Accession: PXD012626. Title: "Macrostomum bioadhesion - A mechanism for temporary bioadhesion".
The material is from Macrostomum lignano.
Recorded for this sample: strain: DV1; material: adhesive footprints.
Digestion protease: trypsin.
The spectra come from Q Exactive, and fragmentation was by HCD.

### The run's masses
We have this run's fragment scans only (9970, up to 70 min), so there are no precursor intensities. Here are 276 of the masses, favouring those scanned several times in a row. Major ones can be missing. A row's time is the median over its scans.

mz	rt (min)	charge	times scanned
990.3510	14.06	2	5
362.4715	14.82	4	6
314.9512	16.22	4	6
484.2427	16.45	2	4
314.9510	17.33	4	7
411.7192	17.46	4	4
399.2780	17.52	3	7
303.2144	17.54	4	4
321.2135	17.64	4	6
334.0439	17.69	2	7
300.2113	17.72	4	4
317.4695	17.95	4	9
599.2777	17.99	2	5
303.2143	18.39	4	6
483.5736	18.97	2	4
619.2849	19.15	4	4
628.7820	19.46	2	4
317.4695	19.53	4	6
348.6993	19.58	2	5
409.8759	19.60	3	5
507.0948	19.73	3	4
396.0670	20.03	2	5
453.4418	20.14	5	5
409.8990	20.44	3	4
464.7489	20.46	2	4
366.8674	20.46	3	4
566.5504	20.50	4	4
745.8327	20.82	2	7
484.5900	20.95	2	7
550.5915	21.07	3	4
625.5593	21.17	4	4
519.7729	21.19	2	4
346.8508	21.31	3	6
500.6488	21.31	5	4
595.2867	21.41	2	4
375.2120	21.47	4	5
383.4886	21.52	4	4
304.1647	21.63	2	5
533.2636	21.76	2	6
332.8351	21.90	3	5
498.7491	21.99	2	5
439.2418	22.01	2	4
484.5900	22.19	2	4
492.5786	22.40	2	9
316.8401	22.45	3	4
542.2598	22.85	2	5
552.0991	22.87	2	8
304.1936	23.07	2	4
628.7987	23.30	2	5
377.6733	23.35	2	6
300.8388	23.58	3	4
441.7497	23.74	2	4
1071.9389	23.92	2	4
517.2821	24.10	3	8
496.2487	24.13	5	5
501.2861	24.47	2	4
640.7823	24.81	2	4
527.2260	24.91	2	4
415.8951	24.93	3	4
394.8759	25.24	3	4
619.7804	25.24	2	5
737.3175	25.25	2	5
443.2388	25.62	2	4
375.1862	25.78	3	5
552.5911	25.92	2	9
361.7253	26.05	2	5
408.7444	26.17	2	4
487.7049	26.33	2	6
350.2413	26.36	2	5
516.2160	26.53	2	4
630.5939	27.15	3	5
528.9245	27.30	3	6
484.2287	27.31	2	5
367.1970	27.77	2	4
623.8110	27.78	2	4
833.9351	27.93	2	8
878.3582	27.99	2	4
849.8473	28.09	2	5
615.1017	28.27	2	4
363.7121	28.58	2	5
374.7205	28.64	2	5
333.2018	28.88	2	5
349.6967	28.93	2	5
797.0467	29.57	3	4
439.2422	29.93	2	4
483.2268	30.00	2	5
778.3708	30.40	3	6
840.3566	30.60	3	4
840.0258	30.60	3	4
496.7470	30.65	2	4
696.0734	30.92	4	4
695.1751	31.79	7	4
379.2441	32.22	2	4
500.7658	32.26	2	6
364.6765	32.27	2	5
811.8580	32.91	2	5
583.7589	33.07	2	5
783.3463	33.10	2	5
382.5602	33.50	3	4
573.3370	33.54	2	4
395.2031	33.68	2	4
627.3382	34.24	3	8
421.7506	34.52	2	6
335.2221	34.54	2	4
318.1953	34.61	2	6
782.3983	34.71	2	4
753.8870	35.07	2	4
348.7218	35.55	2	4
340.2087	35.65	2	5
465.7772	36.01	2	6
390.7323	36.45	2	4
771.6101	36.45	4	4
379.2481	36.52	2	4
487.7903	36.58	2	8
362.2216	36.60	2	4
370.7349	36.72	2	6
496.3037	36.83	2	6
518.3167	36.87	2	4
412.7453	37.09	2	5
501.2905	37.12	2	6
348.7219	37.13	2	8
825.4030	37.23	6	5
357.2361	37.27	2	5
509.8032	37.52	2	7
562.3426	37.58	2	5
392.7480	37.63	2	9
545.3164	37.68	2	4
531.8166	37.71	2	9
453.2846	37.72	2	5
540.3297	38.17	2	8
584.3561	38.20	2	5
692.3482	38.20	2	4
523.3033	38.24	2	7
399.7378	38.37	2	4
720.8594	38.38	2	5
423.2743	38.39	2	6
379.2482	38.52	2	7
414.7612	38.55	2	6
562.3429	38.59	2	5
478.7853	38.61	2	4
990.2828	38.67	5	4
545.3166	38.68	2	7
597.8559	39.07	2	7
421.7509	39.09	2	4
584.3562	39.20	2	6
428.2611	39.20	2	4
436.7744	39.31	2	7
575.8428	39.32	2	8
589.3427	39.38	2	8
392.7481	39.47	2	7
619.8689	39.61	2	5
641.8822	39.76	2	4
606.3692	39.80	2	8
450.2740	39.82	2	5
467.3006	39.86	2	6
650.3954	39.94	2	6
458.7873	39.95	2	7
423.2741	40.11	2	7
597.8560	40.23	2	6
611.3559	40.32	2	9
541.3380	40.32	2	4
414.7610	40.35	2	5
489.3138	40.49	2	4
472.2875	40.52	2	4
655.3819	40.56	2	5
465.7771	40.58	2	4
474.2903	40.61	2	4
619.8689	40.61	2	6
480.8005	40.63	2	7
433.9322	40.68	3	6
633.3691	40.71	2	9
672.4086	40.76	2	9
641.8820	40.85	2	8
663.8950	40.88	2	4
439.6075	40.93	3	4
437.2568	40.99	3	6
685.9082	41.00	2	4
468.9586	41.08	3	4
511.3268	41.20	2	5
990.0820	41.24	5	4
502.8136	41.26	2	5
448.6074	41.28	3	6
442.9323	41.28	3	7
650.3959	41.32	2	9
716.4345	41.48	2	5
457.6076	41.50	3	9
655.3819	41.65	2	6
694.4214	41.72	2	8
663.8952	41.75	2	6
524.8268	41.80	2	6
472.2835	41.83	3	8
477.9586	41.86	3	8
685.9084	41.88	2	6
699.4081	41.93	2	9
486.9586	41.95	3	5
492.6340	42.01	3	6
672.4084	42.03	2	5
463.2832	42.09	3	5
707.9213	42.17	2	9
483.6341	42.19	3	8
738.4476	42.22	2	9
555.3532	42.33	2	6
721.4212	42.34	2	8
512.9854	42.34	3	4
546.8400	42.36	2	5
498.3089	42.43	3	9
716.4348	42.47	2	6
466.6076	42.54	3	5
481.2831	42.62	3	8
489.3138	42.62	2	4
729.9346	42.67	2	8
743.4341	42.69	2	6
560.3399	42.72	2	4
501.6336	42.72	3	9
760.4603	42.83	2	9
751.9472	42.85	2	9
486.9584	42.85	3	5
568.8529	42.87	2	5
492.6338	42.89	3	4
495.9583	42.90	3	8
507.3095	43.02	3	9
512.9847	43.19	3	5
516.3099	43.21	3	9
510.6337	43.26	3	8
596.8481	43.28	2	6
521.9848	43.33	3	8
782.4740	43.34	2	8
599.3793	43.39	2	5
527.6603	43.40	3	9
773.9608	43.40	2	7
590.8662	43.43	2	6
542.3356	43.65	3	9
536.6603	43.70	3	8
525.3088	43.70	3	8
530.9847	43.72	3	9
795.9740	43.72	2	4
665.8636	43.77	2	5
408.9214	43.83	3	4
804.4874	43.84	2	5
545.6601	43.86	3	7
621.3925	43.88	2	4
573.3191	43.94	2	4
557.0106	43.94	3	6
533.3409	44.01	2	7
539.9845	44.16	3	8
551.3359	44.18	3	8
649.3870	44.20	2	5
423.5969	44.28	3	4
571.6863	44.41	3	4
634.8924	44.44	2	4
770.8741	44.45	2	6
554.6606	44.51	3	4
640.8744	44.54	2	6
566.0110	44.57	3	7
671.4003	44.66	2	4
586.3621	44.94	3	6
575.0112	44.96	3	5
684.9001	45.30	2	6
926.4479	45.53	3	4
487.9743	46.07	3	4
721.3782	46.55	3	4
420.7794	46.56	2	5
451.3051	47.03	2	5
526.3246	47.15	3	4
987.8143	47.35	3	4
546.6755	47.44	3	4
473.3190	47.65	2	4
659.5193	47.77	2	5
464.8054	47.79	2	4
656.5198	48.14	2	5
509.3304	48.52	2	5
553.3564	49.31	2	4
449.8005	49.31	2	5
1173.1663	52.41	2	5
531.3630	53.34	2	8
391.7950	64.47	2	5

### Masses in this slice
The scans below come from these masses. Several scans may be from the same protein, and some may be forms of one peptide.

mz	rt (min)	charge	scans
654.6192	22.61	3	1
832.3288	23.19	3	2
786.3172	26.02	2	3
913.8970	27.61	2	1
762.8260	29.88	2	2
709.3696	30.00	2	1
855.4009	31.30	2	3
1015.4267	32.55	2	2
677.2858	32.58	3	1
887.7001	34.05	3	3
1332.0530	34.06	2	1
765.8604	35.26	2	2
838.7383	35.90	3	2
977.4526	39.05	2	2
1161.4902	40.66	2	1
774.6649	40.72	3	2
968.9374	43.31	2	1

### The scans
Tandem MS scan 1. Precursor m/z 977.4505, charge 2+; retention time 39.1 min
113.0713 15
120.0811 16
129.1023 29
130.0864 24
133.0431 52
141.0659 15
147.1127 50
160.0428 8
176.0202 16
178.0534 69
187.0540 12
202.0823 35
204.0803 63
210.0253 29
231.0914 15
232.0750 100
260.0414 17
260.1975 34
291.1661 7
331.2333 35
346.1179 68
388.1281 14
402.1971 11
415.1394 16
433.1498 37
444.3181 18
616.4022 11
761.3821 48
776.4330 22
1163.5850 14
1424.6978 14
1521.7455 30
Possible peptides:
- C(cam)ANSPGGFNC(cam)LC(cam)TALAIK [99%]
Protein: Uncharacterized protein (BOX15_Mlig025420g2, A0A267GDJ0)
Peaks accounted for:
113.0713 15 none
120.0811 16 imm(F)
129.1023 29 y1-H2O
130.0864 24 y1-NH3
133.0431 52 a1
141.0659 15 none
147.1127 50 y1
160.0428 8 none
176.0202 16 none
178.0534 69 none
187.0540 12 none
202.0823 35 int NS
204.0803 63 a2
210.0253 29 none
231.0914 15 none
232.0750 100 b2
260.0414 17 none
260.1975 34 y2
291.1661 7 none
331.2333 35 y3
346.1179 68 b3
388.1281 14 none
402.1971 11 none
415.1394 16 b4-H2O
433.1498 37 b4
444.3181 18 y4
616.4022 11 y6
761.3821 48 y14^2
776.4330 22 y7
1163.5850 14 y10
1424.6978 14 y13
1521.7455 30 y14

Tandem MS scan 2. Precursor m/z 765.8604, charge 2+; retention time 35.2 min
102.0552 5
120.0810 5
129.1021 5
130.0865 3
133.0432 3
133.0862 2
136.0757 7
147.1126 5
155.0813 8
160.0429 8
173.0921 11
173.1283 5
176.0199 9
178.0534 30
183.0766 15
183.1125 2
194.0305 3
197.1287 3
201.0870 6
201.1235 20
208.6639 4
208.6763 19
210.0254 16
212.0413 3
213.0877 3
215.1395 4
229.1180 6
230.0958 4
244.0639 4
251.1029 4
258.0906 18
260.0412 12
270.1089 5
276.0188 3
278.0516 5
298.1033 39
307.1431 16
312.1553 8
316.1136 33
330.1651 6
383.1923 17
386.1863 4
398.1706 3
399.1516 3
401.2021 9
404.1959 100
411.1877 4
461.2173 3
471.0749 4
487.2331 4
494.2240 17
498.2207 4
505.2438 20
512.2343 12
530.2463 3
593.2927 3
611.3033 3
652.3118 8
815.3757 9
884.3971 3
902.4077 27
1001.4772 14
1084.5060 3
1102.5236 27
Possible peptides:
- EADITVSYFTPC(cam)K [99%]
Protein: Uncharacterized protein (BOX15_Mlig025420g2, A0A267GDJ0)
Peaks accounted for:
102.0552 5 a1
120.0810 5 imm(F)
129.1021 5 y1-H2O
130.0865 3 y1-NH3
133.0432 3 imm(C(cam))
133.0862 2 none
136.0757 7 imm(Y)
147.1126 5 y1
155.0813 8 none
160.0429 8 none
173.0921 11 a2
173.1283 5 int TV-CO
176.0199 9 none
178.0534 30 none
183.0766 15 b2-H2O
183.1125 2 int TV-H2O
194.0305 3 none
197.1287 3 int IT-H2O
201.0870 6 b2
201.1235 20 int TV
208.6639 4 none
208.6763 19 none
210.0254 16 none
212.0413 3 none
213.0877 3 none
215.1395 4 int IT
229.1180 6 int DI
230.0958 4 int PC(cam)-CO
244.0639 4 none
251.1029 4 int SY
258.0906 18 int PC(cam)
260.0412 12 none
270.1089 5 none
276.0188 3 none
278.0516 5 none
298.1033 39 b3-H2O
307.1431 16 y2
312.1553 8 int DIT-H2O
316.1136 33 b3
330.1651 6 int DIT
383.1923 17 none
386.1863 4 y3-H2O
398.1706 3 int SYF
399.1516 3 none
401.2021 9 int ADIT
404.1959 100 y3
411.1877 4 b4-H2O
461.2173 3 none
471.0749 4 none
487.2331 4 y4-H2O
494.2240 17 none
498.2207 4 none
505.2438 20 y4
512.2343 12 b5-H2O
530.2463 3 b5
593.2927 3 none
611.3033 3 b6-H2O
652.3118 8 y5
815.3757 9 y6
884.3971 3 y7-H2O
902.4077 27 y7
1001.4772 14 y8
1084.5060 3 y9-H2O
1102.5236 27 y9

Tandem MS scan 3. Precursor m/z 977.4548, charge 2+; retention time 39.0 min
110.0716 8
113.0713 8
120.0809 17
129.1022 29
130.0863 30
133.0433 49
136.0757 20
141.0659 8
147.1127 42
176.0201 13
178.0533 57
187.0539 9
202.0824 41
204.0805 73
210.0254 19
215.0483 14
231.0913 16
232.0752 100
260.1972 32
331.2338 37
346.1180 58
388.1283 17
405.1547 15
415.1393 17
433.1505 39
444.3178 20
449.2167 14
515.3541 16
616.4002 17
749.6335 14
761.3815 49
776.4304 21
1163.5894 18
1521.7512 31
The same precursor as scan 1 and at about the same time. Recurring here: scan 1's y2, y3, y4, y6, y7, y10, y14 and y14^2.
Possible peptides:
- C(cam)ANSPGGFNC(cam)LC(cam)TALAIK [99%]
Protein: Uncharacterized protein (BOX15_Mlig025420g2, A0A267GDJ0)
Peaks accounted for:
110.0716 8 none
113.0713 8 none
120.0809 17 imm(F)
129.1022 29 y1-H2O
130.0863 30 y1-NH3
133.0433 49 a1
136.0757 20 none
141.0659 8 none
147.1127 42 y1
176.0201 13 none
178.0533 57 none
187.0539 9 none
202.0824 41 int NS
204.0805 73 a2
210.0254 19 none
215.0483 14 none
231.0913 16 none
232.0752 100 b2
260.1972 32 y2
331.2338 37 y3
346.1180 58 b3
388.1283 17 none
405.1547 15 a4
415.1393 17 b4-H2O
433.1505 39 b4
444.3178 20 y4
449.2167 14 none
515.3541 16 y5
616.4002 17 y6
749.6335 14 none
761.3815 49 y14^2
776.4304 21 y7
1163.5894 18 y10
1521.7512 31 y14

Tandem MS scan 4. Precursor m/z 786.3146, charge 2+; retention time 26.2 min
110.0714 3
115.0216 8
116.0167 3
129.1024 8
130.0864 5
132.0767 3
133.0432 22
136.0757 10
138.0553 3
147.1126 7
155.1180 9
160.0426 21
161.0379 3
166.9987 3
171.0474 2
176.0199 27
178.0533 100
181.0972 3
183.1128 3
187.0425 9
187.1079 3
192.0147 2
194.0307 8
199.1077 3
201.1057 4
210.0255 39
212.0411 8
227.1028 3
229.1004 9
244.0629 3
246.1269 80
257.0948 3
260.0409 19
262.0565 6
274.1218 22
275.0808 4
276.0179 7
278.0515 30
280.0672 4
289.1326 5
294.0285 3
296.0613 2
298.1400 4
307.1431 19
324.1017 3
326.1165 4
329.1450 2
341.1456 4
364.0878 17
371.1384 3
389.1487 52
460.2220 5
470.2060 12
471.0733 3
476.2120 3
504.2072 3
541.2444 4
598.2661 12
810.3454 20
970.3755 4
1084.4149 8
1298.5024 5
Possible peptides:
- C(cam)LDVNC(cam)PDGAYC(cam)K [99%]
Protein: Uncharacterized protein (BOX15_Mlig025420g2, A0A267GDJ0)
Peaks accounted for:
110.0714 3 none
115.0216 8 none
116.0167 3 none
129.1024 8 y1-H2O
130.0864 5 y1-NH3
132.0767 3 none
133.0432 22 a1
136.0757 10 imm(Y)
138.0553 3 none
147.1126 7 y1
155.1180 9 none
160.0426 21 none
161.0379 3 none
166.9987 3 none
171.0474 2 none
176.0199 27 none
178.0533 100 none
181.0972 3 none
183.1128 3 none
187.0425 9 none
187.1079 3 none
192.0147 2 none
194.0307 8 none
199.1077 3 none
201.1057 4 none
210.0255 39 none
212.0411 8 none
227.1028 3 none
229.1004 9 none
244.0629 3 none
246.1269 80 a2
257.0948 3 none
260.0409 19 none
262.0565 6 none
274.1218 22 b2
275.0808 4 int NC(cam)
276.0179 7 none
278.0515 30 none
280.0672 4 none
289.1326 5 y2-H2O
294.0285 3 none
296.0613 2 none
298.1400 4 none
307.1431 19 y2
324.1017 3 int YC(cam)
326.1165 4 none
329.1450 2 int DVN
341.1456 4 int PDGA
364.0878 17 none
371.1384 3 b3-H2O
389.1487 52 b3
460.2220 5 none
470.2060 12 y3
471.0733 3 none
476.2120 3 none
504.2072 3 int PDGAY
541.2444 4 y4
598.2661 12 y5
810.3454 20 y7
970.3755 4 y8
1084.4149 8 y9
1298.5024 5 y11

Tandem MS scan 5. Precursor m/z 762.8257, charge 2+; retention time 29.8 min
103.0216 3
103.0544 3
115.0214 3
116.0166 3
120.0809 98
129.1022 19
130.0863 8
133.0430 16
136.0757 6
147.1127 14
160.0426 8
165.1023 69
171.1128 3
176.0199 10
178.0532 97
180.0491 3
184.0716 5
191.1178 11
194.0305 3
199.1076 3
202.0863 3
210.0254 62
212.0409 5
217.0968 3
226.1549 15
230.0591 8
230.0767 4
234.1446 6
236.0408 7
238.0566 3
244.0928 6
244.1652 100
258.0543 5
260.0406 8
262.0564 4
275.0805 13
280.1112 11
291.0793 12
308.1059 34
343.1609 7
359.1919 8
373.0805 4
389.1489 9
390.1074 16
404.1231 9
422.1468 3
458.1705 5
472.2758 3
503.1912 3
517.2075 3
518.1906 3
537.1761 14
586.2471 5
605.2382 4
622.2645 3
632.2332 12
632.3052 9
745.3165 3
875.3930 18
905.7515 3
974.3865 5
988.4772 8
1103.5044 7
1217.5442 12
Possible peptides:
- FC(cam)NDINEC(cam)LDPK [99%]
Protein: Uncharacterized protein (BOX15_Mlig025420g2, A0A267GDJ0)
Peaks accounted for:
103.0216 3 none
103.0544 3 none
115.0214 3 none
116.0166 3 none
120.0809 98 imm(F)
129.1022 19 y1-H2O
130.0863 8 y1-NH3
133.0430 16 imm(C(cam))
136.0757 6 none
147.1127 14 y1
160.0426 8 none
165.1023 69 none
171.1128 3 none
176.0199 10 none
178.0532 97 none
180.0491 3 none
184.0716 5 none
191.1178 11 none
194.0305 3 none
199.1076 3 none
202.0863 3 none
210.0254 62 none
212.0409 5 none
217.0968 3 none
226.1549 15 y2-H2O
230.0591 8 none
230.0767 4 none
234.1446 6 none
236.0408 7 none
238.0566 3 none
244.0928 6 none
244.1652 100 y2
258.0543 5 none
260.0406 8 none
262.0564 4 none
275.0805 13 none
280.1112 11 a2
291.0793 12 none
308.1059 34 b2
343.1609 7 int NDI
359.1919 8 y3
373.0805 4 none
389.1489 9 int C(cam)LD
390.1074 16 int C(cam)ND
404.1231 9 int NEC(cam)
422.1468 3 b3
458.1705 5 none
472.2758 3 y4
503.1912 3 int C(cam)NDI
517.2075 3 int INEC(cam)
518.1906 3 int EC(cam)LD
537.1761 14 b4
586.2471 5 none
605.2382 4 none
622.2645 3 none
632.2332 12 none
632.3052 9 y5
745.3165 3 none
875.3930 18 y7
905.7515 3 none
974.3865 5 none
988.4772 8 y8
1103.5044 7 y9
1217.5442 12 y10

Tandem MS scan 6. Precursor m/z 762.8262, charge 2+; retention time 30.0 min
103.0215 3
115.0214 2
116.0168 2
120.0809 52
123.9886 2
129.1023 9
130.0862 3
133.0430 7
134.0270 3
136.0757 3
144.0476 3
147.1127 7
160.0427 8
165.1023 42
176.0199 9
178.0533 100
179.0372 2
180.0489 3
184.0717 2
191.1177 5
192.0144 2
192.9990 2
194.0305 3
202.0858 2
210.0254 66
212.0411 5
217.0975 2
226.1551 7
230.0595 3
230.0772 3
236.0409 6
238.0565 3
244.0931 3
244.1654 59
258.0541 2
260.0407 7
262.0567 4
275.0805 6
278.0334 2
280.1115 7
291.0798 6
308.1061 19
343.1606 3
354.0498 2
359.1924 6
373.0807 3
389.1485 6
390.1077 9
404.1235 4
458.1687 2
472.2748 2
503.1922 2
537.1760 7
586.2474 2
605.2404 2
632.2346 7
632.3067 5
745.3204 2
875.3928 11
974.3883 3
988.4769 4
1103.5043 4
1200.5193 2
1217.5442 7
Same precursor as scan 5 and at about the same time. Shared peaks include that scan's y2, y3, y4, y5, y7, y8, y9 and y10.
Possible peptides:
- FC(cam)NDINEC(cam)LDPK [99%]
Protein: Uncharacterized protein (BOX15_Mlig025420g2, A0A267GDJ0)
Peaks accounted for:
103.0215 3 none
115.0214 2 none
116.0168 2 none
120.0809 52 imm(F)
123.9886 2 none
129.1023 9 y1-H2O
130.0862 3 y1-NH3
133.0430 7 imm(C(cam))
134.0270 3 none
136.0757 3 none
144.0476 3 none
147.1127 7 y1
160.0427 8 none
165.1023 42 none
176.0199 9 none
178.0533 100 none
179.0372 2 none
180.0489 3 none
184.0717 2 none
191.1177 5 none
192.0144 2 none
192.9990 2 none
194.0305 3 none
202.0858 2 none
210.0254 66 none
212.0411 5 none
217.0975 2 none
226.1551 7 y2-H2O
230.0595 3 none
230.0772 3 none
236.0409 6 none
238.0565 3 none
244.0931 3 none
244.1654 59 y2
258.0541 2 none
260.0407 7 none
262.0567 4 none
275.0805 6 none
278.0334 2 none
280.1115 7 a2
291.0798 6 none
308.1061 19 b2
343.1606 3 int NDI
354.0498 2 none
359.1924 6 y3
373.0807 3 none
389.1485 6 int C(cam)LD
390.1077 9 int C(cam)ND
404.1235 4 int NEC(cam)
458.1687 2 none
472.2748 2 y4
503.1922 2 int C(cam)NDI
537.1760 7 b4
586.2474 2 none
605.2404 2 none
632.2346 7 none
632.3067 5 y5
745.3204 2 none
875.3928 11 y7
974.3883 3 none
988.4769 4 y8
1103.5043 4 y9
1200.5193 2 y10-NH3
1217.5442 7 y10

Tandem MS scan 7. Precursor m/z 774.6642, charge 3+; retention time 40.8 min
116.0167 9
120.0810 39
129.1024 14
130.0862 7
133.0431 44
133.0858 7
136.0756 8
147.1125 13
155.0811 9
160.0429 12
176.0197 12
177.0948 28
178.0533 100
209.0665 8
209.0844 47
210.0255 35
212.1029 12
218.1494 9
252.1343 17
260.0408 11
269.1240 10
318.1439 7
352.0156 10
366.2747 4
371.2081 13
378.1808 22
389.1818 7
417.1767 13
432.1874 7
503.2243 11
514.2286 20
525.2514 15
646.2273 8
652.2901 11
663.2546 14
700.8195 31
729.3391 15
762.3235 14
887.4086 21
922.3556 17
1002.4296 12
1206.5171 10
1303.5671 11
Possible peptides:
- NPGYAC(cam)VC(cam)PPGFDGTGFFC(cam)AK [99%]
Protein: Uncharacterized protein (BOX15_Mlig025420g2, A0A267GDJ0)
Peaks accounted for:
116.0167 9 none
120.0810 39 imm(F)
129.1024 14 y1-H2O
130.0862 7 y1-NH3
133.0431 44 imm(C(cam))
133.0858 7 none
136.0756 8 imm(Y)
147.1125 13 y1
155.0811 9 int PG
160.0429 12 none
176.0197 12 none
177.0948 28 none
178.0533 100 none
209.0665 8 none
209.0844 47 none
210.0255 35 none
212.1029 12 b2
218.1494 9 y2
252.1343 17 int PPG
260.0408 11 none
269.1240 10 b3
318.1439 7 int PGY
352.0156 10 none
366.2747 4 none
371.2081 13 none
378.1808 22 y3
389.1818 7 int PGYA
417.1767 13 int PGFD
432.1874 7 b4
503.2243 11 b5
514.2286 20 int PPGFD
525.2514 15 y4
646.2273 8 b6-NH3
652.2901 11 y12^2
663.2546 14 b6
700.8195 31 y13^2
729.3391 15 y6
762.3235 14 b7
887.4086 21 y8
922.3556 17 b8
1002.4296 12 y9
1206.5171 10 y11
1303.5671 11 y12

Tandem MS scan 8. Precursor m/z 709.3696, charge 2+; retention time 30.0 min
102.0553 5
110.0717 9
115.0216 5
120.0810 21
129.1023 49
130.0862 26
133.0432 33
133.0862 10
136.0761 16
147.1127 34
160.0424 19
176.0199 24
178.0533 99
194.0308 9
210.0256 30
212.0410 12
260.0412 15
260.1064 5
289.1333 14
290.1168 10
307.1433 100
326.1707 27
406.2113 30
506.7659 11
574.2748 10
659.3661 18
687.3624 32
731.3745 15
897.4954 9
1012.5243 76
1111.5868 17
Possible peptides:
- SGIRC(cam)IPLDVC(cam)K [95%]
Protein: Uncharacterized protein (BOX15_Mlig025420g2, A0A267GDJ0)
Peaks accounted for:
102.0553 5 none
110.0717 9 none
115.0216 5 none
120.0810 21 none
129.1023 49 y1-H2O
130.0862 26 y1-NH3
133.0432 33 imm(C(cam))
133.0862 10 none
136.0761 16 none
147.1127 34 y1
160.0424 19 none
176.0199 24 none
178.0533 99 none
194.0308 9 none
210.0256 30 none
212.0410 12 none
260.0412 15 none
260.1064 5 int VC(cam)
289.1333 14 y2-H2O
290.1168 10 y2-NH3
307.1433 100 y2
326.1707 27 int PLD
406.2113 30 y3
506.7659 11 b9^2
574.2748 10 b5
659.3661 18 a6
687.3624 32 b6
731.3745 15 y6
897.4954 9 b8
1012.5243 76 b9
1111.5868 17 b10

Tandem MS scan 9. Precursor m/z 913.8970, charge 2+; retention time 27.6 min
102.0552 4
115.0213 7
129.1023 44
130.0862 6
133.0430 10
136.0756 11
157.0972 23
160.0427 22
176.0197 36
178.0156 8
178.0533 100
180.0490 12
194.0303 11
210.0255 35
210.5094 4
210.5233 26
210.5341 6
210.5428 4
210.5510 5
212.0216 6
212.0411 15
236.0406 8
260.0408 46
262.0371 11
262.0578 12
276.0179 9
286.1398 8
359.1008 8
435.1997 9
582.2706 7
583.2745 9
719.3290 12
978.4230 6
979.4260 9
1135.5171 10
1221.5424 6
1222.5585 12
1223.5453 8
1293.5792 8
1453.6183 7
Possible peptides:
- GVESC(cam)ASGVC(cam)VHFC(cam)QK at M+2 [90%]
Protein: Uncharacterized protein (BOX15_Mlig025420g2, A0A267GDJ0)
Peaks accounted for:
102.0552 4 imm(E)
115.0213 7 none
129.1023 44 a2
130.0862 6 y1-NH3
133.0430 10 imm(C(cam))
136.0756 11 none
157.0972 23 b2
160.0427 22 none
176.0197 36 none
178.0156 8 none
178.0533 100 none
180.0490 12 none
194.0303 11 none
210.0255 35 none
210.5094 4 none
210.5233 26 none
210.5341 6 none
210.5428 4 none
210.5510 5 none
212.0216 6 none
212.0411 15 none
236.0406 8 none
260.0408 46 none
262.0371 11 none
262.0578 12 none
276.0179 9 none
286.1398 8 b3
359.1008 8 none
435.1997 9 y3
582.2706 7 y4
583.2745 9 y4+i
719.3290 12 y5
978.4230 6 y7
979.4260 9 y7+i
1135.5171 10 none
1221.5424 6 y10
1222.5585 12 none
1223.5453 8 none
1293.5792 8 none
1453.6183 7 none

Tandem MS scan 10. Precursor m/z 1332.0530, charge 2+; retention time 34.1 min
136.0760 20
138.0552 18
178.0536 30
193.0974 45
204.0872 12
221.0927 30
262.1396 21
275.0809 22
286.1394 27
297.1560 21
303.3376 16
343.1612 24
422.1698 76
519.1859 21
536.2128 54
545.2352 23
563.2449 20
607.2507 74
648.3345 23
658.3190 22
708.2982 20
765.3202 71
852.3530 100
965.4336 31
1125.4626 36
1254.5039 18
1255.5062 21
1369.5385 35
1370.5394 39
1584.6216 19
Possible peptides:
- GYIGDGINC(cam)QDVDEC(cam)LSGTANC(cam)DK at M+2 [98%]
Protein: Uncharacterized protein (BOX15_Mlig025420g2, A0A267GDJ0)
Peaks accounted for:
136.0760 20 imm(Y)
138.0552 18 none
178.0536 30 none
193.0974 45 a2
204.0872 12 none
221.0927 30 b2
262.1396 21 y2
275.0809 22 int NC(cam)
286.1394 27 int IGD
297.1560 21 none
303.3376 16 none
343.1612 24 int QDV
422.1698 76 y3
519.1859 21 y4-NH3
536.2128 54 y4
545.2352 23 b6-H2O
563.2449 20 b6
607.2507 74 y5
648.3345 23 none
658.3190 22 b7-H2O
708.2982 20 y6
765.3202 71 y7
852.3530 100 y8
965.4336 31 y9
1125.4626 36 y10
1254.5039 18 y11
1255.5062 21 y11+i
1369.5385 35 y12
1370.5394 39 y12+i
1584.6216 19 none

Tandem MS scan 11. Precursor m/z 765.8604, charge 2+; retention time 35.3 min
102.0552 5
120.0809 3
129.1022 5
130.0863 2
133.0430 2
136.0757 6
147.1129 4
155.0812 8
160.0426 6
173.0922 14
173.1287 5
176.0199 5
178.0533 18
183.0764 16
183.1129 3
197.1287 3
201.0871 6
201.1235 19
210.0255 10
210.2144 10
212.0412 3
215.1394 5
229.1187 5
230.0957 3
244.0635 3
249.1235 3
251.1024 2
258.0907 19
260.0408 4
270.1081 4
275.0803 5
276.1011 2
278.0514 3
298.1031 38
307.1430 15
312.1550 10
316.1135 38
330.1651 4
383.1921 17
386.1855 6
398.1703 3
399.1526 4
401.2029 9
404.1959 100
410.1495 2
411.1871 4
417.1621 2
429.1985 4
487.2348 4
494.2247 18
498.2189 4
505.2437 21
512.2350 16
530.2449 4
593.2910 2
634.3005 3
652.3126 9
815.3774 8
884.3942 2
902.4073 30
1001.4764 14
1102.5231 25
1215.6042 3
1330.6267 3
Same precursor as scan 2 and at about the same time. Shared peaks include scan 2's y2, y3, y4, y5, y6, y7, y8 and y9.
Possible peptides:
- EADITVSYFTPC(cam)K [99%]
Protein: Uncharacterized protein (BOX15_Mlig025420g2, A0A267GDJ0)
Peaks accounted for:
102.0552 5 a1
120.0809 3 imm(F)
129.1022 5 y1-H2O
130.0863 2 y1-NH3
133.0430 2 imm(C(cam))
136.0757 6 imm(Y)
147.1129 4 y1
155.0812 8 none
160.0426 6 none
173.0922 14 a2
173.1287 5 int TV-CO
176.0199 5 none
178.0533 18 none
183.0764 16 b2-H2O
183.1129 3 int TV-H2O
197.1287 3 int IT-H2O
201.0871 6 b2
201.1235 19 int TV
210.0255 10 none
210.2144 10 none
212.0412 3 none
215.1394 5 int IT
229.1187 5 int DI
230.0957 3 int PC(cam)-CO
244.0635 3 none
249.1235 3 int FT
251.1024 2 int SY
258.0907 19 int PC(cam)
260.0408 4 none
270.1081 4 none
275.0803 5 none
276.1011 2 none
278.0514 3 none
298.1031 38 b3-H2O
307.1430 15 y2
312.1550 10 int DIT-H2O
316.1135 38 b3
330.1651 4 int DIT
383.1921 17 none
386.1855 6 y3-H2O
398.1703 3 int SYF
399.1526 4 none
401.2029 9 a4
404.1959 100 y3
410.1495 2 none
411.1871 4 b4-H2O
417.1621 2 none
429.1985 4 b4
487.2348 4 y4-H2O
494.2247 18 none
498.2189 4 none
505.2437 21 y4
512.2350 16 b5-H2O
530.2449 4 b5
593.2910 2 none
634.3005 3 y5-H2O
652.3126 9 y5
815.3774 8 y6
884.3942 2 y7-H2O
902.4073 30 y7
1001.4764 14 y8
1102.5231 25 y9
1215.6042 3 y10
1330.6267 3 y11

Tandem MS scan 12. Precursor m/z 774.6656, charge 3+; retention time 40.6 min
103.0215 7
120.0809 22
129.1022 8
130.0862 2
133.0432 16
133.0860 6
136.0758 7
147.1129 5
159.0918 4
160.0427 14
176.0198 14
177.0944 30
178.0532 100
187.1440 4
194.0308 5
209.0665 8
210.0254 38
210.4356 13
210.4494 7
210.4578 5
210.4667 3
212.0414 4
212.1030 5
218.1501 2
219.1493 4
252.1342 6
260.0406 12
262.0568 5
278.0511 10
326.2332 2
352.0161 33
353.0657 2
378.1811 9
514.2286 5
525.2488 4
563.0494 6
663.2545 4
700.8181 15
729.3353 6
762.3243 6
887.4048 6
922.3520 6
Same precursor as scan 7 and at about the same time. Recurring here: that scan's b8, y1, y2, y3, y4, y6, y8 and y13^2.
Possible peptides:
- NPGYAC(cam)VC(cam)PPGFDGTGFFC(cam)AK [99%]
Protein: Uncharacterized protein (BOX15_Mlig025420g2, A0A267GDJ0)
Peaks accounted for:
103.0215 7 none
120.0809 22 imm(F)
129.1022 8 y1-H2O
130.0862 2 y1-NH3
133.0432 16 imm(C(cam))
133.0860 6 none
136.0758 7 imm(Y)
147.1129 5 y1
159.0918 4 none
160.0427 14 none
176.0198 14 none
177.0944 30 none
178.0532 100 none
187.1440 4 none
194.0308 5 none
209.0665 8 none
210.0254 38 none
210.4356 13 none
210.4494 7 none
210.4578 5 none
210.4667 3 none
212.0414 4 none
212.1030 5 b2
218.1501 2 y2
219.1493 4 none
252.1342 6 int PPG
260.0406 12 none
262.0568 5 none
278.0511 10 none
326.2332 2 none
352.0161 33 none
353.0657 2 none
378.1811 9 y3
514.2286 5 int PPGFD
525.2488 4 y4
563.0494 6 none
663.2545 4 b6
700.8181 15 y13^2
729.3353 6 y6
762.3243 6 b7
887.4048 6 y8
922.3520 6 b8

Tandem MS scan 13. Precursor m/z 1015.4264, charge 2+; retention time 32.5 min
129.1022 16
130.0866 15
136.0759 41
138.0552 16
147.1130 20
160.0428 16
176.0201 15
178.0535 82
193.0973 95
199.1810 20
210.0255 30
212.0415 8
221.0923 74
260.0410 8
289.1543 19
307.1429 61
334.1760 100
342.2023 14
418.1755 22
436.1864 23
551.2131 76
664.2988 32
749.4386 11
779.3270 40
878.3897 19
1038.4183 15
Possible peptides:
- GYILDSDNNC(cam)VDIDEC(cam)K [99%]
Protein: Uncharacterized protein (BOX15_Mlig025420g2, A0A267GDJ0)
Peaks accounted for:
129.1022 16 y1-H2O
130.0866 15 y1-NH3
136.0759 41 imm(Y)
138.0552 16 none
147.1130 20 y1
160.0428 16 none
176.0201 15 none
178.0535 82 none
193.0973 95 a2
199.1810 20 none
210.0255 30 none
212.0415 8 none
221.0923 74 b2
260.0410 8 none
289.1543 19 none
307.1429 61 y2
334.1760 100 b3
342.2023 14 int ILD
418.1755 22 y3-H2O
436.1864 23 y3
551.2131 76 y4
664.2988 32 y5
749.4386 11 none
779.3270 40 y6
878.3897 19 b8
1038.4183 15 y8

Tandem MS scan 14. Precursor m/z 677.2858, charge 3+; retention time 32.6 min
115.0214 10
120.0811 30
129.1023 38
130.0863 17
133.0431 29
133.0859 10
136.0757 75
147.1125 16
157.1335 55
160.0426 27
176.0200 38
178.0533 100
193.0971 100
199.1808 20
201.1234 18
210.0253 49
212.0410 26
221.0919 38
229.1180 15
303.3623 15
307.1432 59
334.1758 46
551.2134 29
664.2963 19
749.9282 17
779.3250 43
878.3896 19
The same neutral mass as scan 13, in a different charge state and at about the same time. Recurring here: that scan's b2, b3, b8, y1, y2, y4, y5 and y6.
Possible peptides:
- GYILDSDNNC(cam)VDIDEC(cam)K [99%]
Protein: Uncharacterized protein (BOX15_Mlig025420g2, A0A267GDJ0)
Peaks accounted for:
115.0214 10 none
120.0811 30 none
129.1023 38 y1-H2O
130.0863 17 y1-NH3
133.0431 29 imm(C(cam))
133.0859 10 none
136.0757 75 imm(Y)
147.1125 16 y1
157.1335 55 none
160.0426 27 none
176.0200 38 none
178.0533 100 none
193.0971 100 a2
199.1808 20 none
201.1234 18 int LD-CO
210.0253 49 none
212.0410 26 none
221.0919 38 b2
229.1180 15 int LD
303.3623 15 none
307.1432 59 y2
334.1758 46 b3
551.2134 29 y4
664.2963 19 y5
749.9282 17 none
779.3250 43 y6
878.3896 19 b8

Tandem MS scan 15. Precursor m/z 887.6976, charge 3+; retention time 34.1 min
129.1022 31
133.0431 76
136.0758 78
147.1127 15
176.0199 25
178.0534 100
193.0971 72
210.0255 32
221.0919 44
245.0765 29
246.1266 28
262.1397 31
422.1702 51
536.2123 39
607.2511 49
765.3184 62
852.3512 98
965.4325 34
Possible peptides:
- GYIGDGINC(cam)QDVDEC(cam)LSGTANC(cam)DK [90%]
Protein: Uncharacterized protein (BOX15_Mlig025420g2, A0A267GDJ0)
Peaks accounted for:
129.1022 31 y1-H2O
133.0431 76 imm(C(cam))
136.0758 78 imm(Y)
147.1127 15 y1
176.0199 25 none
178.0534 100 none
193.0971 72 a2
210.0255 32 none
221.0919 44 b2
245.0765 29 int DE
246.1266 28 none
262.1397 31 y2
422.1702 51 y3
536.2123 39 y4
607.2511 49 y5
765.3184 62 y7
852.3512 98 y8
965.4325 34 y9

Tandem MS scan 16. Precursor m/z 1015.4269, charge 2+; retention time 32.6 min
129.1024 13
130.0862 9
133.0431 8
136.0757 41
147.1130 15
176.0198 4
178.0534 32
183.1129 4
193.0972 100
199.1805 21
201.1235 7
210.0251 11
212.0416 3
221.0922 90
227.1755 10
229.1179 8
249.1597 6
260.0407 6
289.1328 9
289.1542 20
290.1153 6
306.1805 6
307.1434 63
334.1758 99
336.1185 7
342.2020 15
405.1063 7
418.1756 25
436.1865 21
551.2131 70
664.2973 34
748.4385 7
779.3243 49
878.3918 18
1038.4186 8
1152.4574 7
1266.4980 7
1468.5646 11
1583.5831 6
Same precursor as scan 13 and at about the same time. Recurring here: that scan's b8, y1, y2, y3, y4, y5, y6 and y8.
Possible peptides:
- GYILDSDNNC(cam)VDIDEC(cam)K [99%]
Protein: Uncharacterized protein (BOX15_Mlig025420g2, A0A267GDJ0)
Peaks accounted for:
129.1024 13 y1-H2O
130.0862 9 y1-NH3
133.0431 8 imm(C(cam))
136.0757 41 imm(Y)
147.1130 15 y1
176.0198 4 none
178.0534 32 none
183.1129 4 none
193.0972 100 a2
199.1805 21 int IL-CO
201.1235 7 int LD-CO
210.0251 11 none
212.0416 3 none
221.0922 90 b2
227.1755 10 int IL
229.1179 8 int LD
249.1597 6 none
260.0407 6 none
289.1328 9 y2-H2O
289.1542 20 none
290.1153 6 y2-NH3
306.1805 6 a3
307.1434 63 y2
334.1758 99 b3
336.1185 7 none
342.2020 15 int ILD
405.1063 7 int DEC(cam)
418.1756 25 y3-H2O
436.1865 21 y3
551.2131 70 y4
664.2973 34 y5
748.4385 7 none
779.3243 49 y6
878.3918 18 b8
1038.4186 8 y8
1152.4574 7 b10
1266.4980 7 y10
1468.5646 11 y12
1583.5831 6 y13

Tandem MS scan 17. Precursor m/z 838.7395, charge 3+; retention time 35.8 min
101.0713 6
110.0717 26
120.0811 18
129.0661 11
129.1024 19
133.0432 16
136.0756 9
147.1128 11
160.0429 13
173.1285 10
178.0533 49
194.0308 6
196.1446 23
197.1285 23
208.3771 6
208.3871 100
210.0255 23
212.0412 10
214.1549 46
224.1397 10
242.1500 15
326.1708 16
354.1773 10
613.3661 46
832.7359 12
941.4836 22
Possible peptides:
- QLTVC(cam)VNLHGGFSC(cam)PC(cam)APGAQLK [60%]
Protein: Uncharacterized protein (BOX15_Mlig025420g2, A0A267GDJ0), if the peptide is right
Peaks accounted for:
101.0713 6 a1
110.0717 26 imm(H)
120.0811 18 imm(F)
129.0661 11 int GA
129.1024 19 y1-H2O
133.0432 16 imm(C(cam))
136.0756 9 none
147.1128 11 y1
160.0429 13 none
173.1285 10 none
178.0533 49 none
194.0308 6 none
196.1446 23 none
197.1285 23 none
208.3771 6 none
208.3871 100 none
210.0255 23 none
212.0412 10 none
214.1549 46 a2
224.1397 10 b2-H2O
242.1500 15 b2
326.1708 16 b3-NH3
354.1773 10 int PGAQ
613.3661 46 y6
832.7359 12 prec-H2O^3
941.4836 22 y9

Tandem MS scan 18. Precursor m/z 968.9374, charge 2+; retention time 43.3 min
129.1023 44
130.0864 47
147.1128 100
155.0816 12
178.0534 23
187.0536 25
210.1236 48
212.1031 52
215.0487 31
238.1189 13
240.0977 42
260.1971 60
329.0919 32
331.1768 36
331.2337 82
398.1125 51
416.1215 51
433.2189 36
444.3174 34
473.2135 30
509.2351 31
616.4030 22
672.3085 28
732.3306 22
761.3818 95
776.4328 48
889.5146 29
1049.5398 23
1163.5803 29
Against scan 1, this peptide measures about 17.03 Da lighter. The peaks in common include scan 1's y1, y2, y3, y4, y6, y7, y10 and y14^2. Shifted by that mass: scan 1's b2 to 215.0487, b3 to 329.0919, b4 to 416.1215.
Possible peptides:
- C(pyrocam)ANSPGGFNC(cam)LC(cam)TALAIK [75%]
Protein: Uncharacterized protein (BOX15_Mlig025420g2, A0A267GDJ0), if the peptide is right
Peaks accounted for:
129.1023 44 y1-H2O
130.0864 47 y1-NH3
147.1128 100 y1
155.0816 12 int PG
178.0534 23 none
187.0536 25 a2
210.1236 48 none
212.1031 52 int PGG
215.0487 31 b2
238.1189 13 none
240.0977 42 none
260.1971 60 y2
329.0919 32 b3
331.1768 36 none
331.2337 82 y3
398.1125 51 b4-H2O
416.1215 51 b4
433.2189 36 none
444.3174 34 y4
473.2135 30 int PGGFN
509.2351 31 none
616.4030 22 y6
672.3085 28 none
732.3306 22 none
761.3818 95 y14^2
776.4328 48 y7
889.5146 29 y8
1049.5398 23 y9
1163.5803 29 y10

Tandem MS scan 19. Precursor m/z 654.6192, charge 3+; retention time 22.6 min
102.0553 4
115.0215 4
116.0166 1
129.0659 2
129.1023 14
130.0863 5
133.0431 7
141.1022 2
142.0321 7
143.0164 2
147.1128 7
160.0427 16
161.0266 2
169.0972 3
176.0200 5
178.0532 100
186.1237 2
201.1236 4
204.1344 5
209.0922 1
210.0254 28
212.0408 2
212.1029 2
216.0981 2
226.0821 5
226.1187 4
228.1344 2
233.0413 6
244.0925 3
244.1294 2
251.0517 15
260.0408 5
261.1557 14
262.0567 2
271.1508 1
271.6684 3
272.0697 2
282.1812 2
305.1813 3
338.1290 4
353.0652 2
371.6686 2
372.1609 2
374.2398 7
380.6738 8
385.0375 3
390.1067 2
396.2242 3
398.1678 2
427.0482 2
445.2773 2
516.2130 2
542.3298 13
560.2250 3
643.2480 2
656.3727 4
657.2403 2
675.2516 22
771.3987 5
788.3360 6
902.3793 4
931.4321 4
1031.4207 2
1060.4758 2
Possible peptides:
- GGRC(cam)EDINEC(cam)DNPALNK [99%]
Protein: Uncharacterized protein (BOX15_Mlig025420g2, A0A267GDJ0)
Peaks accounted for:
102.0553 4 imm(E)
115.0215 4 none
116.0166 1 none
129.0659 2 none
129.1023 14 y1-H2O
130.0863 5 y1-NH3
133.0431 7 imm(C(cam))
141.1022 2 none
142.0321 7 none
143.0164 2 none
147.1128 7 y1
160.0427 16 none
161.0266 2 none
169.0972 3 none
176.0200 5 none
178.0532 100 none
186.1237 2 none
201.1236 4 none
204.1344 5 none
209.0922 1 none
210.0254 28 none
212.0408 2 none
212.1029 2 none
216.0981 2 none
226.0821 5 none
226.1187 4 none
228.1344 2 none
233.0413 6 none
244.0925 3 none
244.1294 2 y2-NH3
251.0517 15 none
260.0408 5 none
261.1557 14 y2
262.0567 2 none
271.1508 1 b3
271.6684 3 y5^2
272.0697 2 none
282.1812 2 int PAL
305.1813 3 none
338.1290 4 b6^2
353.0652 2 none
371.6686 2 none
372.1609 2 none
374.2398 7 y3
380.6738 8 none
385.0375 3 none
390.1067 2 int C(cam)DN
396.2242 3 int NPAL
398.1678 2 int DNPA
427.0482 2 none
445.2773 2 y4
516.2130 2 b9^2
542.3298 13 y5
560.2250 3 b5
643.2480 2 none
656.3727 4 y6
657.2403 2 b6-H2O
675.2516 22 b6
771.3987 5 y7
788.3360 6 b7
902.3793 4 b8
931.4321 4 y8
1031.4207 2 b9
1060.4758 2 y9

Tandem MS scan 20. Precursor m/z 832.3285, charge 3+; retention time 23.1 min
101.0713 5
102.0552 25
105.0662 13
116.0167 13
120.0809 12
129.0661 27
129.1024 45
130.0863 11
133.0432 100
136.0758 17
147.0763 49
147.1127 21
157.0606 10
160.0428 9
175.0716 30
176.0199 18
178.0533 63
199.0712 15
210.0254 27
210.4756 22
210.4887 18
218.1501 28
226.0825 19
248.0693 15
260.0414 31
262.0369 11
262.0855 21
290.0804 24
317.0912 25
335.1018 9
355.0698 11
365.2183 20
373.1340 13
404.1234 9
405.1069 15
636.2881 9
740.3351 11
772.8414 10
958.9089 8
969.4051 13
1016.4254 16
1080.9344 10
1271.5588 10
Possible peptides:
- SSC(cam)EDENEC(cam)LSSKNDC(cam)SQFAK [99%]
Protein: Uncharacterized protein (BOX15_Mlig025420g2, A0A267GDJ0)
Peaks accounted for:
101.0713 5 imm(Q)
102.0552 25 imm(E)
105.0662 13 none
116.0167 13 none
120.0809 12 imm(F)
129.0661 27 none
129.1024 45 y1-H2O
130.0863 11 y1-NH3
133.0432 100 imm(C(cam))
136.0758 17 none
147.0763 49 a2
147.1127 21 y1
157.0606 10 b2-H2O
160.0428 9 none
175.0716 30 b2
176.0199 18 none
178.0533 63 none
199.0712 15 none
210.0254 27 none
210.4756 22 none
210.4887 18 none
218.1501 28 y2
226.0825 19 none
248.0693 15 none
260.0414 31 none
262.0369 11 none
262.0855 21 none
290.0804 24 none
317.0912 25 b3-H2O
335.1018 9 b3
355.0698 11 none
365.2183 20 y3
373.1340 13 int ENE
404.1234 9 int NEC(cam)
405.1069 15 int C(cam)ED
636.2881 9 y11^2
740.3351 11 y6
772.8414 10 y13^2
958.9089 8 y16^2
969.4051 13 y8
1016.4254 16 y17^2
1080.9344 10 y18^2
1271.5588 10 y11

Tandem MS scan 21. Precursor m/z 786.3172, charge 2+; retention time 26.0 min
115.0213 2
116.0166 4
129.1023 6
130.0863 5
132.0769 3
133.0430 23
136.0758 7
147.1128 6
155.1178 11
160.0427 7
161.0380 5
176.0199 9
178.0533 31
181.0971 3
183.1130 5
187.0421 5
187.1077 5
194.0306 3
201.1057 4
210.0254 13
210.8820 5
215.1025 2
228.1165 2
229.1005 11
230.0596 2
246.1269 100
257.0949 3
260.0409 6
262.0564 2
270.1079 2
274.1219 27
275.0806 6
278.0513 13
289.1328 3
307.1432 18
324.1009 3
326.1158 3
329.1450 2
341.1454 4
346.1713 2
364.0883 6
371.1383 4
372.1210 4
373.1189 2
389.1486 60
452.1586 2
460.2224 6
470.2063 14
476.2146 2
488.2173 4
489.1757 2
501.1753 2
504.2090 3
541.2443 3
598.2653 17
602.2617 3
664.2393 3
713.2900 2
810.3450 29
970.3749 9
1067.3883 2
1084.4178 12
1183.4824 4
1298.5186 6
Same precursor as scan 4 and at about the same time. Shared peaks include scan 4's y2, y3, y4, y5, y7, y8, y9 and y11.
Possible peptides:
- C(cam)LDVNC(cam)PDGAYC(cam)K [99%]
Protein: Uncharacterized protein (BOX15_Mlig025420g2, A0A267GDJ0)
Peaks accounted for:
115.0213 2 none
116.0166 4 none
129.1023 6 y1-H2O
130.0863 5 y1-NH3
132.0769 3 none
133.0430 23 a1
136.0758 7 imm(Y)
147.1128 6 y1
155.1178 11 none
160.0427 7 none
161.0380 5 none
176.0199 9 none
178.0533 31 none
181.0971 3 none
183.1130 5 none
187.0421 5 none
187.1077 5 int DV-CO
194.0306 3 none
201.1057 4 none
210.0254 13 none
210.8820 5 none
215.1025 2 int DV
228.1165 2 none
229.1005 11 none
230.0596 2 none
246.1269 100 a2
257.0949 3 none
260.0409 6 none
262.0564 2 none
270.1079 2 int PDG
274.1219 27 b2
275.0806 6 int NC(cam)
278.0513 13 none
289.1328 3 y2-H2O
307.1432 18 y2
324.1009 3 int YC(cam)
326.1158 3 none
329.1450 2 int DVN
341.1454 4 int PDGA
346.1713 2 none
364.0883 6 none
371.1383 4 b3-H2O
372.1210 4 none
373.1189 2 int C(cam)PD
389.1486 60 b3
452.1586 2 int GAYC(cam)
460.2224 6 a4
470.2063 14 y3
476.2146 2 none
488.2173 4 b4
489.1757 2 int DVNC(cam)
501.1753 2 none
504.2090 3 int PDGAY
541.2443 3 y4
598.2653 17 y5
602.2617 3 b5
664.2393 3 int PDGAYC(cam)
713.2900 2 y6
810.3450 29 y7
970.3749 9 y8
1067.3883 2 y9-NH3
1084.4178 12 y9
1183.4824 4 y10
1298.5186 6 y11

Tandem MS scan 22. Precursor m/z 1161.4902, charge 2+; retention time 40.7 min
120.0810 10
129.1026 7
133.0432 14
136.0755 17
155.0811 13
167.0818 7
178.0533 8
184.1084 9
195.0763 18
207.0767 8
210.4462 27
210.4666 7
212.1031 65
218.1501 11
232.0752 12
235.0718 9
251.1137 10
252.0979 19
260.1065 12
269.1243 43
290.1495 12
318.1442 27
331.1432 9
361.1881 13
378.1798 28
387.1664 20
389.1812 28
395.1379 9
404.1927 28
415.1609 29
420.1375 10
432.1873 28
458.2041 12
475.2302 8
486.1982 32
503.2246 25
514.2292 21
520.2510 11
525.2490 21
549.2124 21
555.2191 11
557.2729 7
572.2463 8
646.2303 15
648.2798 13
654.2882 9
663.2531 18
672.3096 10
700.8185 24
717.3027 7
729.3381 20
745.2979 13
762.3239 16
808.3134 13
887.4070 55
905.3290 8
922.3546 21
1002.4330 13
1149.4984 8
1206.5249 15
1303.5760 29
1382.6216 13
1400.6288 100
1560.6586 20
Same neutral mass as scan 7, in a different charge state and at about the same time. The peaks in common include scan 7's y3, y4, y6, y8, y9, y11, y12 and y13^2.
Possible peptides:
- NPGYAC(cam)VC(cam)PPGFDGTGFFC(cam)AK [99%]
Protein: Uncharacterized protein (BOX15_Mlig025420g2, A0A267GDJ0)
Peaks accounted for:
120.0810 10 imm(F)
129.1026 7 y1-H2O
133.0432 14 imm(C(cam))
136.0755 17 imm(Y)
155.0811 13 int PG
167.0818 7 none
178.0533 8 none
184.1084 9 a2
195.0763 18 b2-NH3
207.0767 8 none
210.4462 27 none
210.4666 7 none
212.1031 65 b2
218.1501 11 y2
232.0752 12 int AC(cam)
235.0718 9 none
251.1137 10 b3-H2O
252.0979 19 b3-NH3
260.1065 12 int C(cam)V
269.1243 43 b3
290.1495 12 none
318.1442 27 int PGY
331.1432 9 int AC(cam)V
361.1881 13 none
378.1798 28 y3
387.1664 20 none
389.1812 28 int PGYA
395.1379 9 int YAC(cam)
404.1927 28 a4
415.1609 29 b4-NH3
420.1375 10 int C(cam)VC(cam)
432.1873 28 b4
458.2041 12 none
475.2302 8 a5
486.1982 32 b5-NH3
503.2246 25 b5
514.2292 21 int PPGFD
520.2510 11 none
525.2490 21 y4
549.2124 21 int PGYAC(cam)
555.2191 11 none
557.2729 7 none
572.2463 8 none
646.2303 15 b6-NH3
648.2798 13 int PGYAC(cam)V
654.2882 9 none
663.2531 18 b6
672.3096 10 none
700.8185 24 y13^2
717.3027 7 none
729.3381 20 y6
745.2979 13 b7-NH3
762.3239 16 b7
808.3134 13 none
887.4070 55 y8
905.3290 8 b8-NH3
922.3546 21 b8
1002.4330 13 y9
1149.4984 8 y10
1206.5249 15 y11
1303.5760 29 y12
1382.6216 13 y13-H2O
1400.6288 100 y13
1560.6586 20 y14

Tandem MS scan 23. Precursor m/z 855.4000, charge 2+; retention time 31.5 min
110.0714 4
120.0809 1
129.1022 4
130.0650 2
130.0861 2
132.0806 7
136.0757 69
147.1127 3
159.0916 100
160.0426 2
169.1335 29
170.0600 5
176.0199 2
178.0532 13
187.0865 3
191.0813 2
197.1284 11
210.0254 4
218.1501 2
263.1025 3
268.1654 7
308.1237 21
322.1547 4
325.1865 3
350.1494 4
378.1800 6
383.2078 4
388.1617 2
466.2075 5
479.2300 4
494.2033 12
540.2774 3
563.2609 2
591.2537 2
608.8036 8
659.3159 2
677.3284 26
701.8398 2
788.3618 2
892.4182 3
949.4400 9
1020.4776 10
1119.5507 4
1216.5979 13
Possible peptides:
- SGYWPVAGSQPTTC(cam)AK [99%]
Protein: Uncharacterized protein (BOX15_Mlig025420g2, A0A267GDJ0)
Peaks accounted for:
110.0714 4 none
120.0809 1 none
129.1022 4 y1-H2O
130.0650 2 none
130.0861 2 y1-NH3
132.0806 7 none
136.0757 69 imm(Y)
147.1127 3 y1
159.0916 100 imm(W)
160.0426 2 none
169.1335 29 int PV-CO
170.0600 5 none
176.0199 2 none
178.0532 13 none
187.0865 3 none
191.0813 2 none
197.1284 11 int PV
210.0254 4 none
218.1501 2 y2
263.1025 3 none
268.1654 7 int PVA
308.1237 21 b3
322.1547 4 int YW-CO
325.1865 3 int PVAG
350.1494 4 int YW
378.1800 6 y3
383.2078 4 int WPV
388.1617 2 none
466.2075 5 a4
479.2300 4 y4
494.2033 12 b4
540.2774 3 int PVAGSQ
563.2609 2 a5
591.2537 2 b5
608.8036 8 y12^2
659.3159 2 y6-H2O
677.3284 26 y6
701.8398 2 y13^2
788.3618 2 y7-NH3
892.4182 3 y8
949.4400 9 y9
1020.4776 10 y10
1119.5507 4 y11
1216.5979 13 y12

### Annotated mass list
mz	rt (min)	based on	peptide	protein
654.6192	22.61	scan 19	GGRC(cam)EDINEC(cam)DNPALNK	Uncharacterized protein (A0A267GDJ0)
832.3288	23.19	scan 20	SSC(cam)EDENEC(cam)LSSKNDC(cam)SQFAK	Uncharacterized protein (A0A267GDJ0)
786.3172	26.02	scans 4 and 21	C(cam)LDVNC(cam)PDGAYC(cam)K	Uncharacterized protein (A0A267GDJ0)
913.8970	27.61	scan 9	GVESC(cam)ASGVC(cam)VHFC(cam)QK at M+2	Uncharacterized protein (A0A267GDJ0)
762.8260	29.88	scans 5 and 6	FC(cam)NDINEC(cam)LDPK	Uncharacterized protein (A0A267GDJ0)
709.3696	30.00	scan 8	SGIRC(cam)IPLDVC(cam)K	Uncharacterized protein (A0A267GDJ0)
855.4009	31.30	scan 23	SGYWPVAGSQPTTC(cam)AK	Uncharacterized protein (A0A267GDJ0)
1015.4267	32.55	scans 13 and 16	GYILDSDNNC(cam)VDIDEC(cam)K	Uncharacterized protein (A0A267GDJ0)
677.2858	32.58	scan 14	GYILDSDNNC(cam)VDIDEC(cam)K	Uncharacterized protein (A0A267GDJ0)
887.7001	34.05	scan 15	GYIGDGINC(cam)QDVDEC(cam)LSGTANC(cam)DK	Uncharacterized protein (A0A267GDJ0)
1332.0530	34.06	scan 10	GYIGDGINC(cam)QDVDEC(cam)LSGTANC(cam)DK at M+2	Uncharacterized protein (A0A267GDJ0)
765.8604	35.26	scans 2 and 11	EADITVSYFTPC(cam)K	Uncharacterized protein (A0A267GDJ0)
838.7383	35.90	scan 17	QLTVC(cam)VNLHGGFSC(cam)PC(cam)APGAQLK (uncertain)	Uncharacterized protein (A0A267GDJ0), if the peptide is right
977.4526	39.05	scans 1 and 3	C(cam)ANSPGGFNC(cam)LC(cam)TALAIK	Uncharacterized protein (A0A267GDJ0)
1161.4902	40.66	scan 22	NPGYAC(cam)VC(cam)PPGFDGTGFFC(cam)AK	Uncharacterized protein (A0A267GDJ0)
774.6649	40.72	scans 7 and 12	NPGYAC(cam)VC(cam)PPGFDGTGFFC(cam)AK	Uncharacterized protein (A0A267GDJ0)
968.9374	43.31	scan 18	C(pyrocam)ANSPGGFNC(cam)LC(cam)TALAIK (uncertain)	Uncharacterized protein (A0A267GDJ0), if the peptide is right

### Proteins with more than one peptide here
- Scans 1, 2, 3, 4, 5, 6, 7, 8, 9, 10, 11, 12, 13, 14, 15, 16, 19, 20, 21, 22 and 23: 12 peptides of Uncharacterized protein (BOX15_Mlig025420g2, A0A267GDJ0). These scans cover residues 2064-2084, 2308-2323, 2329-2341, 2774-2785, 2814-2830, 2851-2874, 2925-2945, 3052-3081, 3285-3300, 3722-3738 and 3959-3971 of its 4265 residues. Scans 17 and 18 may belong here too.